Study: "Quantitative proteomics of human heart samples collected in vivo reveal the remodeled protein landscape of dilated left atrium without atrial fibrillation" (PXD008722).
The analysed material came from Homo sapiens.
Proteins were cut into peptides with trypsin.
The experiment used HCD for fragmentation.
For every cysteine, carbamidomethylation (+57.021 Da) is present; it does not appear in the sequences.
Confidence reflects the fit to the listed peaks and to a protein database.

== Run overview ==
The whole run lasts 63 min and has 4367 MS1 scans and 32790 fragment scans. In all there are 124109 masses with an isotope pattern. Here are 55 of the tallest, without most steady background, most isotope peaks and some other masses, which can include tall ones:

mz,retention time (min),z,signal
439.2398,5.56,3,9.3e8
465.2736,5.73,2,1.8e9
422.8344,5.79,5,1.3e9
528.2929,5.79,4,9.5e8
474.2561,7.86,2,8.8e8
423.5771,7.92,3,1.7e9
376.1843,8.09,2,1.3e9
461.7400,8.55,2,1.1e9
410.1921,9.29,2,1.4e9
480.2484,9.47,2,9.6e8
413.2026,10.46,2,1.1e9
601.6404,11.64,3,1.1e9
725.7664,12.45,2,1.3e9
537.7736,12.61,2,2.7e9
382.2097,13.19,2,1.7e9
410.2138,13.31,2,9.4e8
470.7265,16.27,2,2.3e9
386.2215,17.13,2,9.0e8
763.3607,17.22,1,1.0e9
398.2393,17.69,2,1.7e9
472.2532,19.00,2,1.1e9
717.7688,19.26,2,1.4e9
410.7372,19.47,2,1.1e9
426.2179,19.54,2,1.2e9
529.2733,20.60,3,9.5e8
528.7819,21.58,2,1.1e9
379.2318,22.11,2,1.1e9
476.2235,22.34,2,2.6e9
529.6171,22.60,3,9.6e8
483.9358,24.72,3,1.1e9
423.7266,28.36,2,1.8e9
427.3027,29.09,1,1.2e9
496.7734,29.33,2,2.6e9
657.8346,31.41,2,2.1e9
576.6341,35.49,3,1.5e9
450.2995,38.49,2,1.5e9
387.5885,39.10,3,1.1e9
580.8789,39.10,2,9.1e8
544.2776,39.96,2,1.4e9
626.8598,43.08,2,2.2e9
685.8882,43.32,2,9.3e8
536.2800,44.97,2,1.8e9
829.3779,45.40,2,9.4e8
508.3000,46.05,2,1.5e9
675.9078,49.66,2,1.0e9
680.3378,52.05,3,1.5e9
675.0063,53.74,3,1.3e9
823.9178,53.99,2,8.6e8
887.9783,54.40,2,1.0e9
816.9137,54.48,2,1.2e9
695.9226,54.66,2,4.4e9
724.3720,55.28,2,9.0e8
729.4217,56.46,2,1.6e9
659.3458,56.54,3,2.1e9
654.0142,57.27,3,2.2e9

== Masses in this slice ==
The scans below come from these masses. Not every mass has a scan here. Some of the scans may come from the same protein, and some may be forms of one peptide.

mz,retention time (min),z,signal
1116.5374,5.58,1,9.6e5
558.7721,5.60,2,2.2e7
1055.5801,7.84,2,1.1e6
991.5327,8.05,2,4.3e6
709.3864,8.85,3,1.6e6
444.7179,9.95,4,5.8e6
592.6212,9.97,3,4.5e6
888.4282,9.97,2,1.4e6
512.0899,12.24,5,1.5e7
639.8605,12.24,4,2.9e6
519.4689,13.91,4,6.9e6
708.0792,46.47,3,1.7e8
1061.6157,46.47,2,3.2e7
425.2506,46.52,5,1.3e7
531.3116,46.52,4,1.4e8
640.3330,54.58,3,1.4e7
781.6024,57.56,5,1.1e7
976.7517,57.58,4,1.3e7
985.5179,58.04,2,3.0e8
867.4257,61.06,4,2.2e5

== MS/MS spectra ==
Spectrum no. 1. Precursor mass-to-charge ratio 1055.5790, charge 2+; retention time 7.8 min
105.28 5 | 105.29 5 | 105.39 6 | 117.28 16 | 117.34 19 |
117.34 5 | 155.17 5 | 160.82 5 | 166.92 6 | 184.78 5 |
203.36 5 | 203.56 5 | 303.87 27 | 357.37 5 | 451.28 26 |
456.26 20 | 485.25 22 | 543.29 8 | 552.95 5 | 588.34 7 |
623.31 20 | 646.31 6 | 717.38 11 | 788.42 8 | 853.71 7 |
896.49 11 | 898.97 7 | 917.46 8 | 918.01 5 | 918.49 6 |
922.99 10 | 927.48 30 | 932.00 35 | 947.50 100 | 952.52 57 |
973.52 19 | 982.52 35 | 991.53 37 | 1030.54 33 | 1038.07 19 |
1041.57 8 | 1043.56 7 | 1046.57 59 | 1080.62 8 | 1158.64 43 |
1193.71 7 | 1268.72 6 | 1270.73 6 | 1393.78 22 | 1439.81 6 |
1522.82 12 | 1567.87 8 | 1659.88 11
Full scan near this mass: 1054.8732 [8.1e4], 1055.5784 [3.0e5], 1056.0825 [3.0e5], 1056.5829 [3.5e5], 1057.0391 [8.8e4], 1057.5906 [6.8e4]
Rank 1: KKGHHEAEIKPLAQSHATK
Est. probability: 65%
Not ruled out: KKGHHEAELKPLAQSHATK, 35%
I/L variants: identical fragment masses.
Source protein: Myoglobin (MB, P02144)
Annotation for the first candidate:
* 1046.57 = p-H2O++
* 952.52 = y9+
* 1158.64 = b10+
* 991.53 = y18++
* 932.00 = b17++
* 982.52 = b18++
* 1030.54 = b9+
* 927.48 = y17++
* 451.28 = b4+
* 1393.78 = y13+
* 456.26 = y4+
* 973.52 = b18-H2O++
* 1522.82 = y14+
* 717.38 = b6+
* 896.49 = b16++
* 1659.88 = y15+
* 922.99 = b17-H2O++
* 1567.87 = b14+
* 1080.62 = y10+
* 917.46 = b8+
* 543.29 = y5+
* 788.42 = b7+
* 588.34 = b5+
* 898.97 = y16++
* 1193.71 = y11+
* 918.49 = y17-H2O++
* 1439.81 = b13+

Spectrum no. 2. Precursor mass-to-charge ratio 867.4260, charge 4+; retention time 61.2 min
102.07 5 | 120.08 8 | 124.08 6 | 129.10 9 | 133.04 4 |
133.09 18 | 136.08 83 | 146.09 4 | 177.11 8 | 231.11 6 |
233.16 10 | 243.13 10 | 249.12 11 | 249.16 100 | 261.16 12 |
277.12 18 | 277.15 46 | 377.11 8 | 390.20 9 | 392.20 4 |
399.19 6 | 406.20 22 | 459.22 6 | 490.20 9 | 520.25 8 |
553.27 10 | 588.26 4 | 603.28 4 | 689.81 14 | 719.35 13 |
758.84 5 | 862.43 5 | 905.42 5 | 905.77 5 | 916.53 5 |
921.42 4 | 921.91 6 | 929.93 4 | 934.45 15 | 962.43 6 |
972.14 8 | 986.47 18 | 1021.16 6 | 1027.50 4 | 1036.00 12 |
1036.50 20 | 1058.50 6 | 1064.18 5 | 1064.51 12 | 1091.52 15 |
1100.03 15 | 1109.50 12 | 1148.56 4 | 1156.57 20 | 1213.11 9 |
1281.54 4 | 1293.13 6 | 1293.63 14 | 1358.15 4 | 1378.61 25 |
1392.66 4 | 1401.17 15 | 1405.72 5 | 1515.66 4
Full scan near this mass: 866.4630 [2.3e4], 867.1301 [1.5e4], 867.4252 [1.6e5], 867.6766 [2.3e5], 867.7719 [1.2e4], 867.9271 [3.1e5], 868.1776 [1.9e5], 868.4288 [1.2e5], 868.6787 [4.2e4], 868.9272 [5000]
Rank 1: YLEFISECIIQVLQSKHPGDFGADAQGAMNK
Est. probability: 99%
Source protein: Myoglobin (MB, P02144)
Annotation:
* 249.16 = a2+
* 136.08 = imm Y
* 277.15 = b2+
* 1378.61 = y14+
* 406.20 = b3+
* 1036.50 = y20++ iso1
* 1156.57 = y22++
* 277.12 = internal EF
* 986.47 = y19++
* 934.45 = y26+++
* 1100.03 = y21++
* 1091.52 = y21-NH3++
* 1401.17 = y26++
* 689.81 = y14++
* 1293.63 = y24++ iso1
* 719.35 = y7+
* 261.16 = y2+
* 1109.50 = y11+
* 1064.51 = y29+++ iso1
* 1036.00 = y20++
* 249.12 = internal EF-CO
* 553.27 = b4+
* 243.13 = internal LE
* 129.10 = y1-H2O+
* 490.20 = internal ISEC
* 390.20 = internal LEF
* 1213.11 = y23++
* 377.11 = internal SEC
* 520.25 = y5+
* 120.08 = imm F
* 972.14 = y27+++
* 1293.13 = y24++
* 921.91 = y18-NH3++ iso1
* 962.43 = y10+
* 1021.16 = y28+++
* 1064.18 = y29+++
* 862.43 = y24+++
* 905.42 = y9+
* 133.04 = imm C(cam)
* 929.93 = y18++
* 1515.66 = y15+
* 921.42 = y18-NH3++
* 392.20 = y3+
* 1281.54 = y13+
* 1392.66 = y26-NH3++

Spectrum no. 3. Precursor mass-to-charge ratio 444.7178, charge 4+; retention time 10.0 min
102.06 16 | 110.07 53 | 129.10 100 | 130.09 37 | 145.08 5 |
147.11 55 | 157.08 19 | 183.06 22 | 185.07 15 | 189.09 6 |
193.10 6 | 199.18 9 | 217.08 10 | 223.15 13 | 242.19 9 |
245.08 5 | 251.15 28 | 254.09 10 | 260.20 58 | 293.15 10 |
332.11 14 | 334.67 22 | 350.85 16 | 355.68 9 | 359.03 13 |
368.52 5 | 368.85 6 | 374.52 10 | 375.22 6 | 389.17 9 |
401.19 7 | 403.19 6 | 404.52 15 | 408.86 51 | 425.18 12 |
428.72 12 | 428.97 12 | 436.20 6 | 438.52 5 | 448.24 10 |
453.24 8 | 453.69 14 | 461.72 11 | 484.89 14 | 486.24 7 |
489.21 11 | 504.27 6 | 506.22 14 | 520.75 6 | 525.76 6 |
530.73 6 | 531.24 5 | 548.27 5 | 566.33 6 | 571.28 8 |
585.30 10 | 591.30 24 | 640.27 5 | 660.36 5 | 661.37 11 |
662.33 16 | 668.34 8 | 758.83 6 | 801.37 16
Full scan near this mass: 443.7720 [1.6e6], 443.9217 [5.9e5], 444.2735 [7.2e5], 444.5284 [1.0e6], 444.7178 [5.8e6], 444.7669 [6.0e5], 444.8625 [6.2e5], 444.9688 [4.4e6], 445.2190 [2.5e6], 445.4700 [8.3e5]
Rank 1: HLKSEDEM(ox)KASEDLK
Est. probability: 99%
Source protein: Myoglobin (MB, P02144)
Annotation:
* 129.10 = y1-H2O+
* 260.20 = y2+
* 147.11 = y1+
* 110.07 = imm H
* 130.09 = y1-NH3+
* 251.15 = b2+
* 591.30 = y5+
* 102.06 = imm E
* 662.33 = y6+
* 332.11 = internal SED
* 506.22 = b13+++
* 223.15 = a2+
* 428.72 = p-CH4SO++++
* 428.97 = p-CH4SO++++ iso1
* 242.19 = y2-H2O+
* 355.68 = b6++
* 504.27 = y4+
* 758.83 = b13++
* 375.22 = y3+

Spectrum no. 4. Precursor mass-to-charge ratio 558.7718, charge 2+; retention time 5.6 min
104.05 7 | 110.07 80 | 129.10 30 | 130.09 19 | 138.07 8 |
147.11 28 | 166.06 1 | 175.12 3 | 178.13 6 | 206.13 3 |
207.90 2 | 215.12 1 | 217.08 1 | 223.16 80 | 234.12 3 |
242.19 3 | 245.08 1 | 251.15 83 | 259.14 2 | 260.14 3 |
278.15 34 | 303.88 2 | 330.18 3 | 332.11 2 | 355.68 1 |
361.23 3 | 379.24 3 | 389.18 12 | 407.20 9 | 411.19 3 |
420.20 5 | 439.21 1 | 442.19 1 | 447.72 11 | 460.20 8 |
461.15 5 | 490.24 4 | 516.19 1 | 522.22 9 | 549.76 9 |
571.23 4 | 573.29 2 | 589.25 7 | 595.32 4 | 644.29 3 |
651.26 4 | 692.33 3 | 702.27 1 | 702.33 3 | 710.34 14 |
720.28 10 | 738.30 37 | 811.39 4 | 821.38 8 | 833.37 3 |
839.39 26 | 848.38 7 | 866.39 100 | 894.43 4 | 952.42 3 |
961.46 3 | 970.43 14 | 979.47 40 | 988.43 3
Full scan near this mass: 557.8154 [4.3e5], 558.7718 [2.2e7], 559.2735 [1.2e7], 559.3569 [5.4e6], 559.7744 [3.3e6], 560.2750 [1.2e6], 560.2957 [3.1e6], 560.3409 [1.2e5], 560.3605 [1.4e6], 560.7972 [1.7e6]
Relative to scan 3, the neutral mass is about 659.31 Da lighter. Recurring here: that scan's b2+, b6++ and y1+.
Rank 1: HLKSEDEMK
Est. probability: 99%
Source protein: Myoglobin (MB, P02144)
Annotation:
* 866.39 = y7+
* 251.15 = b2+
* 223.16 = a2+
* 110.07 = imm H
* 979.47 = y8+
* 738.30 = y6+
* 278.15 = y2+
* 129.10 = y1-H2O+
* 147.11 = y1+
* 839.39 = b7+
* 130.09 = y1-NH3+
* 970.43 = b8+
* 710.34 = b6+
* 389.18 = y3-H2O+
* 720.28 = y6-H2O+
* 522.22 = y4+
* 407.20 = y3+
* 549.76 = p-H2O++
* 460.20 = internal KSED
* 821.38 = b7-H2O+
* 104.05 = imm M
* 848.38 = y7-H2O+
* 461.15 = internal SEDE
* 420.20 = b7++
* 651.26 = y5+
* 595.32 = b5+
* 490.24 = y8++
* 811.39 = a7+
* 692.33 = b6-H2O+
* 961.46 = y8-H2O+
* 952.42 = b8-H2O+
* 379.24 = b3+
* 242.19 = internal LK
* 260.14 = y2-H2O+
* 411.19 = b7-H2O++
* 361.23 = b3-H2O+
* 332.11 = internal SED
* 217.08 = internal SE
* 245.08 = internal ED
* 355.68 = b6++

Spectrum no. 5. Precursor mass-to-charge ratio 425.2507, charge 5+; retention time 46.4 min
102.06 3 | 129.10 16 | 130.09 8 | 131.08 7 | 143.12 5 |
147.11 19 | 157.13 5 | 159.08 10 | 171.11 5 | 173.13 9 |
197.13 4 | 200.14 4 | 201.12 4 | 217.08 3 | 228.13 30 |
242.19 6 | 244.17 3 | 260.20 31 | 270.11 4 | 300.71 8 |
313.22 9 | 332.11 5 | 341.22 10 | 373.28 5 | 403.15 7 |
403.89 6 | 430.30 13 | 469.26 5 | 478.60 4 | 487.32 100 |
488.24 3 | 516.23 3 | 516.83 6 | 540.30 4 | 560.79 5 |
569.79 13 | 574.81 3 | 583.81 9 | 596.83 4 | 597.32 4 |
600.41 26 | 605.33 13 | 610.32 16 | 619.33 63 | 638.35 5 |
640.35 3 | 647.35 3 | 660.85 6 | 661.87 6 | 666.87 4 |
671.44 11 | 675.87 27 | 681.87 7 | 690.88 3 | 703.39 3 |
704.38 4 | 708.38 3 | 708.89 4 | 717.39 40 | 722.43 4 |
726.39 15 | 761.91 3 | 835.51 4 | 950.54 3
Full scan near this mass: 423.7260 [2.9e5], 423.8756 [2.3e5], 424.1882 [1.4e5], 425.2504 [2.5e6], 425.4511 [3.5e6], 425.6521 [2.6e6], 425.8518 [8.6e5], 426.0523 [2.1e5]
Rank 1: ASEDLKKHGATVLTALGGILK
Est. probability: 99%
Source protein: Myoglobin (MB, P02144)
Annotation:
* 487.32 = y5+
* 619.33 = b12++
* 717.39 = b14-H2O++
* 260.20 = y2+
* 228.13 = internal LGG
* 675.87 = b13++
* 600.41 = y6+
* 147.11 = y1+
* 129.10 = y1-H2O+
* 610.32 = b12-H2O++
* 726.39 = b14++
* 569.79 = b11++
* 430.30 = y4+
* 671.44 = y7+
* 159.08 = b2+
* 341.22 = internal LGGI
* 173.13 = internal TV-CO
* 300.71 = y6++
* 130.09 = y1-NH3+
* 403.15 = b4+
* 131.08 = a2+
* 242.19 = y2-H2O+
* 143.12 = internal LG-CO
* 171.11 = internal LG
* 332.11 = internal SED
* 560.79 = b11-H2O++
* 373.28 = y3+
* 666.87 = b13-H2O++
* 270.11 = b3-H2O+
* 201.12 = internal TV
* 516.23 = b5+
* 102.06 = imm E
* 244.17 = y5++
* 488.24 = a5+
* 761.91 = b15++
* 217.08 = internal SE

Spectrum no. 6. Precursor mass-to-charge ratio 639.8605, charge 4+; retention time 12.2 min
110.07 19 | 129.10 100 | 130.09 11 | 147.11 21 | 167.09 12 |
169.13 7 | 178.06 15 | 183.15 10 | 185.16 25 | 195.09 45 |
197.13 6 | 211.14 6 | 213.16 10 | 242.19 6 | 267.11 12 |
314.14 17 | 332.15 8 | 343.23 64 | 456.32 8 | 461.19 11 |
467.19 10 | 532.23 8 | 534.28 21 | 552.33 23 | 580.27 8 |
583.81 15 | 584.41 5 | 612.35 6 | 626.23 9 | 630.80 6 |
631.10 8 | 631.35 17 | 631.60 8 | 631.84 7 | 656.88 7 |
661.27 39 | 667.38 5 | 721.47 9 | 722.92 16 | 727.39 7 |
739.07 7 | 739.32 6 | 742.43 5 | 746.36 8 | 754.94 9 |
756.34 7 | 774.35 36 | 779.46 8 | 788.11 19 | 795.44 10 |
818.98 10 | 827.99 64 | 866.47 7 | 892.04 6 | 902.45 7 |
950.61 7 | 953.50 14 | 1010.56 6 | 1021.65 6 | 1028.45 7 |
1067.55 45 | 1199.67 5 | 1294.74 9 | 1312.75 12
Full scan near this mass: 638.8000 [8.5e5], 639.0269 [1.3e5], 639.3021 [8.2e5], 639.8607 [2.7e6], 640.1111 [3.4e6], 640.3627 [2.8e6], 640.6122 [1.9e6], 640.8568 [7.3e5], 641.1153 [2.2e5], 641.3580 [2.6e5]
Rank 1: GHHEAEIKPLAQSHATKHKIPVK
Est. probability: 99%
Source protein: Myoglobin (MB, P02144)
Annotation:
* 129.10 = y1-H2O+
* 827.99 = y15++
* 343.23 = y3+
* 195.09 = b2+
* 661.27 = b6+
* 774.35 = b7+
* 552.33 = y15+++
* 147.11 = y1+
* 788.11 = y21+++
* 110.07 = imm H
* 314.14 = b3-H2O+
* 722.92 = y13++
* 167.09 = a2+
* 267.11 = internal HE
* 461.19 = b4+
* 130.09 = y1-NH3+
* 183.15 = internal PL-CO
* 467.19 = internal HEAE
* 818.98 = y15-H2O++
* 721.47 = y6+
* 746.36 = a7+
* 332.15 = b3+
* 456.32 = y4+
* 779.46 = y14++
* 532.23 = b5+
* 902.45 = b8+
* 169.13 = internal PV-CO
* 950.61 = y8+
* 756.34 = b7-H2O+
* 211.14 = internal PL
* 1021.65 = y9+
* 892.04 = y16++
* 197.13 = internal PV
* 242.19 = internal IK
* 584.41 = y5+
* 742.43 = y20+++

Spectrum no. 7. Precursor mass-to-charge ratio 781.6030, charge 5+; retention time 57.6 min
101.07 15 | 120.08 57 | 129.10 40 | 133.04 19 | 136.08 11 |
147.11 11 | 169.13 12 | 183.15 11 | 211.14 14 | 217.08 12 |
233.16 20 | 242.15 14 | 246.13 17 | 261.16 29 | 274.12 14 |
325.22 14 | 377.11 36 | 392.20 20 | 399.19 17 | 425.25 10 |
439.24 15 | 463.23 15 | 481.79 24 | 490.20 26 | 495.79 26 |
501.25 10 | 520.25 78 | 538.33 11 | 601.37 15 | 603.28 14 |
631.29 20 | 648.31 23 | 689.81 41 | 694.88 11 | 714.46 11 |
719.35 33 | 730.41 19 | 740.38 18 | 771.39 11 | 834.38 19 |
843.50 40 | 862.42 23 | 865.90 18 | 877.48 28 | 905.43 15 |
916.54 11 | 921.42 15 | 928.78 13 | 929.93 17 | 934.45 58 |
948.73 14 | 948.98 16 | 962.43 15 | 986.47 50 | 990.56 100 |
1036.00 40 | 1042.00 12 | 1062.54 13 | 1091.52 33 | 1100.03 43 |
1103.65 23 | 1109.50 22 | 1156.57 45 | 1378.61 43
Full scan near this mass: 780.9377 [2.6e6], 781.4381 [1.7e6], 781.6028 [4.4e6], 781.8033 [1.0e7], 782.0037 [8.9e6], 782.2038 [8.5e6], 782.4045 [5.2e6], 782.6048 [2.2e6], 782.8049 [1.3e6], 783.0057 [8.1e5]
Against scan 2, this peptide measures about 437.30 Da heavier. The peaks in common include that scan's y14++, y18++, y19++, y20++, y21++, y22++, y24+++ and y26+++. Shifted by that mass: that scan's b2+ to 714.46 (b6+ here), b3+ to 843.50 (b7+ here), b4+ to 990.56 (b8+ here).
Rank 1: IPVKYLEFISECIIQVLQSKHPGDFGADAQGAMNK
Est. probability: 99%
Source protein: Myoglobin (MB, P02144)
Annotation:
* 990.56 = b8+
* 520.25 = y5+
* 934.45 = y26+++
* 120.08 = imm F
* 986.47 = y19++
* 1156.57 = y22++
* 1378.61 = y14+
* 1100.03 = y21++
* 689.81 = y14++
* 129.10 = y1-H2O+
* 843.50 = b7+
* 1036.00 = y20++
* 377.11 = internal SEC
* 719.35 = y7+
* 1091.52 = y21-NH3++
* 261.16 = y2+
* 495.79 = b8++
* 490.20 = internal ISEC
* 862.42 = y24+++
* 648.31 = y6+
* 1103.65 = b9+
* 1109.50 = y11+
* 392.20 = y3+
* 631.29 = y6-NH3+
* 133.04 = imm C(cam)
* 834.38 = y8+
* 730.41 = internal PVKYLE
* 740.38 = b12++
* 865.90 = y17++
* 929.93 = y18++
* 246.13 = internal CI-CO
* 962.43 = y10+
* 601.37 = b5+
* 921.42 = y18-NH3++
* 101.07 = imm Q
* 463.23 = y4+
* 242.15 = internal IQ
* 274.12 = internal CI
* 211.14 = b2+
* 325.22 = internal PVK
* 1062.54 = b28+++
* 217.08 = internal SE
* 771.39 = y22+++
* 714.46 = b6+
* 183.15 = a2+
* 147.11 = y1+
* 136.08 = imm Y

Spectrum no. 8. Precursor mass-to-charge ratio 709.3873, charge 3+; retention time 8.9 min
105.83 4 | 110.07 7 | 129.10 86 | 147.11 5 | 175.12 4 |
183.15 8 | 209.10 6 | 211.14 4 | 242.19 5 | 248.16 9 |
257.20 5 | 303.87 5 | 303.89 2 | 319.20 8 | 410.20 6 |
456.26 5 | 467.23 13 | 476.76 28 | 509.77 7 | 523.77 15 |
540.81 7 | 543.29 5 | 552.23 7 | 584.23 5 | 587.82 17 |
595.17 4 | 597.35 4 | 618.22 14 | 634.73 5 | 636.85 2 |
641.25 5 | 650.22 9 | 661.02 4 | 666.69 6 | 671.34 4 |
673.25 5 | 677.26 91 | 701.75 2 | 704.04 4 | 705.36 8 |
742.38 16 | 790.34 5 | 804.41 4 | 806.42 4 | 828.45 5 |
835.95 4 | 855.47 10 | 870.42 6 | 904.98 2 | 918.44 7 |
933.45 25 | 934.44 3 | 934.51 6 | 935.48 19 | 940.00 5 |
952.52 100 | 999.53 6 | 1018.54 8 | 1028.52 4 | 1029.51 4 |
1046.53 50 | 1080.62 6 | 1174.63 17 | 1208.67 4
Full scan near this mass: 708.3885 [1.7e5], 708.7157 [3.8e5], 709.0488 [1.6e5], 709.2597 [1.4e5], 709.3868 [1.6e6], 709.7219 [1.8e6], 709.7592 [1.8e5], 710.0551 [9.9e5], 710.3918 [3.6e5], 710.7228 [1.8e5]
Rank 1: KKGHH(ox)EAEIKPLAQSHATK
Est. probability: 25%
Not ruled out: KKGH(ox)HEAEIKPLAQSHATK, 25%; KKGHH(ox)EAELKPLAQSHATK, 20%
Source protein: Myoglobin (MB, P02144), if the peptide is right
Annotation for the first candidate:
* 952.52 = y9+
* 129.10 = b2++
* 1046.53 = b9+
* 476.76 = y9++
* 933.45 = b8+
* 935.48 = y17++
* 587.82 = b10++
* 1174.63 = b10+
* 742.38 = y7+
* 523.77 = b9++
* 467.23 = b8++
* 855.47 = y8+
* 248.16 = y2+
* 319.20 = y3+
* 183.15 = internal PL-CO
* 1018.54 = a9+
* 110.07 = imm H
* 540.81 = y10++
* 934.51 = y9-H2O+
* 666.69 = y18+++
* 999.53 = y18++
* 1080.62 = y10+
* 209.10 = internal HA
* 543.29 = y5+
* 456.26 = y4+
* 257.20 = b2+
* 147.11 = y1+
* 242.19 = internal IK
* 940.00 = b17++
* 597.35 = y11++
* 671.34 = y6+
* 1029.51 = b9-NH3+
* 804.41 = b7+
* 211.14 = internal PL
* 1028.52 = b9-H2O+
* 835.95 = b15++

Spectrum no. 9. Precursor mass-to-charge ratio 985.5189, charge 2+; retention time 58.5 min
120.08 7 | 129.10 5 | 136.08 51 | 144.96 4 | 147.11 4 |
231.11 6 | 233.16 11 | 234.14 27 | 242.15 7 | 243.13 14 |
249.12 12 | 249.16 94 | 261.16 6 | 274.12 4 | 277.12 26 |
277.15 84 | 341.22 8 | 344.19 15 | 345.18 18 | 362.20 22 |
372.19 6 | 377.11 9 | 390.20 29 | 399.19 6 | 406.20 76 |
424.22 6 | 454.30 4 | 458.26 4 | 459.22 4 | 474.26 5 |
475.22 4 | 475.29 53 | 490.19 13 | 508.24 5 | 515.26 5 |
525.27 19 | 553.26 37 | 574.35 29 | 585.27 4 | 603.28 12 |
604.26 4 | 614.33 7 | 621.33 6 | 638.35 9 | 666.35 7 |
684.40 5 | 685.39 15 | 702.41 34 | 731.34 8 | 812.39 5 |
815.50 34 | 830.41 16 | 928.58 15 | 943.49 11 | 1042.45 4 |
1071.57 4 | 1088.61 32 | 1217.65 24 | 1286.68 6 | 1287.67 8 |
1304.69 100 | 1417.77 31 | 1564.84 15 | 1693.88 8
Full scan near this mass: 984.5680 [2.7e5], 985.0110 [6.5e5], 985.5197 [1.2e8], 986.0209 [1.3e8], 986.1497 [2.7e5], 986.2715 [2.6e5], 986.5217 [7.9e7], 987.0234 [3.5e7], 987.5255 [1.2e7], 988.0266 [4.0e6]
Against scan 2, the neutral mass is about 1496.65 Da lighter. Shared peaks include that scan's b2+, b3+ and b4+.
Rank 1: YLEFISECIIQVLQSK
Est. probability: 99%
Source protein: Myoglobin (MB, P02144)
Annotation:
* 1304.69 = y11+
* 249.16 = a2+
* 277.15 = b2+
* 406.20 = b3+
* 475.29 = y4+
* 136.08 = imm Y
* 553.26 = b4+
* 702.41 = y6+
* 815.50 = y7+
* 1088.61 = y9+
* 1417.77 = y12+
* 574.35 = y5+
* 390.20 = internal LEF
* 234.14 = y2+
* 277.12 = internal EF
* 1217.65 = y10+
* 362.20 = y3+
* 525.27 = a4+
* 345.18 = y3-NH3+
* 1564.84 = y13+
* 344.19 = y3-H2O+
* 928.58 = y8+
* 685.39 = y6-NH3+
* 243.13 = internal LE
* 490.19 = internal ISEC
* 249.12 = internal EF-CO
* 233.16 = internal FI-CO
* 377.11 = internal SEC
* 638.35 = a5+
* 1287.67 = y11-NH3+
* 341.22 = internal IQV
* 1693.88 = y14+
* 666.35 = b5+
* 120.08 = imm F
* 242.15 = internal IQ
* 372.19 = internal LEF-H2O
* 1286.68 = y11-H2O+
* 261.16 = internal FI
* 515.26 = internal CIIQ
* 684.40 = y6-H2O+
* 129.10 = y1-H2O+
* 147.11 = y1+
* 458.26 = y4-NH3+
* 1042.45 = b8+
* 454.30 = internal IIQV
* 274.12 = internal CI

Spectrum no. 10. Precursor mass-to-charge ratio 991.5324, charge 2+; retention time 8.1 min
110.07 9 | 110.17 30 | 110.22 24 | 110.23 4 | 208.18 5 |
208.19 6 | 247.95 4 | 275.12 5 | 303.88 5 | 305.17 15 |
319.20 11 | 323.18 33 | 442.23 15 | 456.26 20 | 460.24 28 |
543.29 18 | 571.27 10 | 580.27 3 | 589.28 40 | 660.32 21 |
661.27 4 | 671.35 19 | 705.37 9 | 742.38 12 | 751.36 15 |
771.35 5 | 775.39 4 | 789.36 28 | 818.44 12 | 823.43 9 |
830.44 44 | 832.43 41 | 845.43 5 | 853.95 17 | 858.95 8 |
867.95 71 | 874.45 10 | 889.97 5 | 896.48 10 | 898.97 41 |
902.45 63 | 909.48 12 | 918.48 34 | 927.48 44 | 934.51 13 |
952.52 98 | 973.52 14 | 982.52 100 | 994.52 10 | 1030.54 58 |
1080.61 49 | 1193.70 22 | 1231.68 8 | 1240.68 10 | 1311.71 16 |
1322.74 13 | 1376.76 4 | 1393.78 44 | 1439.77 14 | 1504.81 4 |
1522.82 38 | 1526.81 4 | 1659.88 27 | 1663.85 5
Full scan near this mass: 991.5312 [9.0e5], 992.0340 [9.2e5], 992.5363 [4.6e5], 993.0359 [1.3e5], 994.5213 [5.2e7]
Rank 1: KGHHEAEIKPLAQSHATK
Est. probability: 65%
Not ruled out: KGHHEAELKPLAQSHATK, 35%
I/L variants: identical fragment masses.
Source protein: Myoglobin (MB, P02144)
Annotation for the first candidate:
* 982.52 = p-H2O++
* 952.52 = y9+
* 867.95 = b16++
* 902.45 = b8+
* 1030.54 = b9+
* 1080.61 = y10+
* 927.48 = y17++
* 830.44 = y15++
* 1393.78 = y13+
* 832.43 = b15++
* 898.97 = y16++
* 589.28 = b5+
* 1522.82 = y14+
* 918.48 = b17++
* 323.18 = b3+
* 460.24 = b4+
* 789.36 = b7+
* 1659.88 = y15+
* 1193.70 = y11+
* 660.32 = b6+
* 456.26 = y4+
* 671.35 = y6+
* 543.29 = y5+
* 1311.71 = b12+
* 442.23 = b4-H2O+
* 305.17 = b3-H2O+
* 1439.77 = b13+
* 1322.74 = y12+
* 934.51 = y9-H2O+
* 742.38 = y7+
* 909.48 = b17-H2O++
* 319.20 = y3+
* 571.27 = b5-H2O+
* 874.45 = a8+
* 1240.68 = b11+
* 823.43 = b15-H2O++
* 110.07 = imm H
* 858.95 = b16-H2O++
* 275.12 = internal HH
* 771.35 = b7-H2O+
* 889.97 = y16-H2O++
* 1663.85 = b15+
* 1526.81 = b14+
* 1504.81 = y14-H2O+

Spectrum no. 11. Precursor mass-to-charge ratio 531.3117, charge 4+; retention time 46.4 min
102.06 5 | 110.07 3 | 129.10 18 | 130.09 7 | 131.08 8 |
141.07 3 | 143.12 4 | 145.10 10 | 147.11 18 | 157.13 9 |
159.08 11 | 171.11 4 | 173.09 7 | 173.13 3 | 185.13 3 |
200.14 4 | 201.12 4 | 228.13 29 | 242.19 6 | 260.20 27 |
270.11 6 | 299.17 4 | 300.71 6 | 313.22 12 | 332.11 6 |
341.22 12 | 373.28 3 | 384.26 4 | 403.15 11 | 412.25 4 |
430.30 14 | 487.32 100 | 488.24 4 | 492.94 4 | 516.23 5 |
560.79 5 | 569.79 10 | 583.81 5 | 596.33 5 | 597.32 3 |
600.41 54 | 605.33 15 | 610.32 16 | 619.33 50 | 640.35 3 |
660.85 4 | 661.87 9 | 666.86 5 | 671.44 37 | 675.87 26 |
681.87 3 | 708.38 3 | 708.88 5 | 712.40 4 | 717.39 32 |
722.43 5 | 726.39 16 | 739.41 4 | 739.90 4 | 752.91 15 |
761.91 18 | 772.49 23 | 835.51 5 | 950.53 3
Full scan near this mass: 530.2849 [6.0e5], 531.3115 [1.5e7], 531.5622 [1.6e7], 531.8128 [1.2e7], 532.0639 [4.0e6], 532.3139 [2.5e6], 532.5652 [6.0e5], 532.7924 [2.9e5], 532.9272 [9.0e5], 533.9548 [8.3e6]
Same neutral mass as scan 5, at another charge and at about the same time. Recurring here: that scan's y1+, y2+, y3+, y4+, y5+, y6+, y6++ and y7+.
Rank 1: ASEDLKKHGATVLTALGGILK
Est. probability: 99%
Source protein: Myoglobin (MB, P02144)
Annotation:
* 487.32 = y5+
* 600.41 = y6+
* 619.33 = b12++
* 671.44 = y7+
* 717.39 = b14-H2O++
* 228.13 = internal LGG
* 260.20 = y2+
* 675.87 = b13++
* 772.49 = y8+
* 761.91 = b15++
* 129.10 = y1-H2O+
* 147.11 = y1+
* 610.32 = b12-H2O++
* 726.39 = b14++
* 752.91 = b15-H2O++
* 430.30 = y4+
* 341.22 = internal LGGI
* 403.15 = b4+
* 159.08 = b2+
* 569.79 = b11++
* 145.10 = internal AT-CO
* 157.13 = internal AL-CO
* 131.08 = a2+
* 130.09 = y1-NH3+
* 173.09 = internal AT
* 270.11 = b3-H2O+
* 300.71 = y6++
* 242.19 = y2-H2O+
* 332.11 = internal SED
* 102.06 = imm E
* 560.79 = b11-H2O++
* 666.86 = b13-H2O++
* 516.23 = b5+
* 299.17 = internal ALGG
* 143.12 = internal LG-CO
* 201.12 = internal TV
* 488.24 = a5+
* 171.11 = internal LG
* 141.07 = b2-H2O+
* 110.07 = imm H
* 373.28 = y3+
* 173.13 = internal TV-CO
* 185.13 = internal AL

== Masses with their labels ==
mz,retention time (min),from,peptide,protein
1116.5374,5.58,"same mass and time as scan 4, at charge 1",HLKSEDEMK,MB
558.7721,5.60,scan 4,HLKSEDEMK,MB
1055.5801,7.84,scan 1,KKGHHEAEIKPLAQSHATK (I or L uncertain),MB
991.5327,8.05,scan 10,KGHHEAEIKPLAQSHATK (I or L uncertain),MB
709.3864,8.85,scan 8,KKGHH(ox)EAEIKPLAQSHATK (only a guess),"MB, if the peptide is right"
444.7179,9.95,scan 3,HLKSEDEM(ox)KASEDLK,MB
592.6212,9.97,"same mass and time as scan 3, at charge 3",HLKSEDEM(ox)KASEDLK,MB
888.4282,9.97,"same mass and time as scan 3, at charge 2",HLKSEDEM(ox)KASEDLK,MB
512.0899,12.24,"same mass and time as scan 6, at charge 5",GHHEAEIKPLAQSHATKHKIPVK,MB
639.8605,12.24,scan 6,GHHEAEIKPLAQSHATKHKIPVK,MB
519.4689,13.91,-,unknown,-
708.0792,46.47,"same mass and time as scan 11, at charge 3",ASEDLKKHGATVLTALGGILK,MB
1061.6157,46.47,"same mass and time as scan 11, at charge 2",ASEDLKKHGATVLTALGGILK,MB
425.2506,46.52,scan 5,ASEDLKKHGATVLTALGGILK,MB
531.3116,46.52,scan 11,ASEDLKKHGATVLTALGGILK,MB
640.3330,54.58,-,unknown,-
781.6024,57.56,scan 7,IPVKYLEFISECIIQVLQSKHPGDFGADAQGAMNK,MB
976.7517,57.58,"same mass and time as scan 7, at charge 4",IPVKYLEFISECIIQVLQSKHPGDFGADAQGAMNK,MB
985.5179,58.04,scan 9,YLEFISECIIQVLQSK,MB
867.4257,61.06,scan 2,YLEFISECIIQVLQSKHPGDFGADAQGAMNK,MB

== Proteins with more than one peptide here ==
- Scans 1, 2, 3, 4, 5, 6, 7, 9, 10 and 11: 9 peptides of Myoglobin (MB, P02144). These scans cover residues 49-134 of its 154 residues. Scan 8 may belong here too.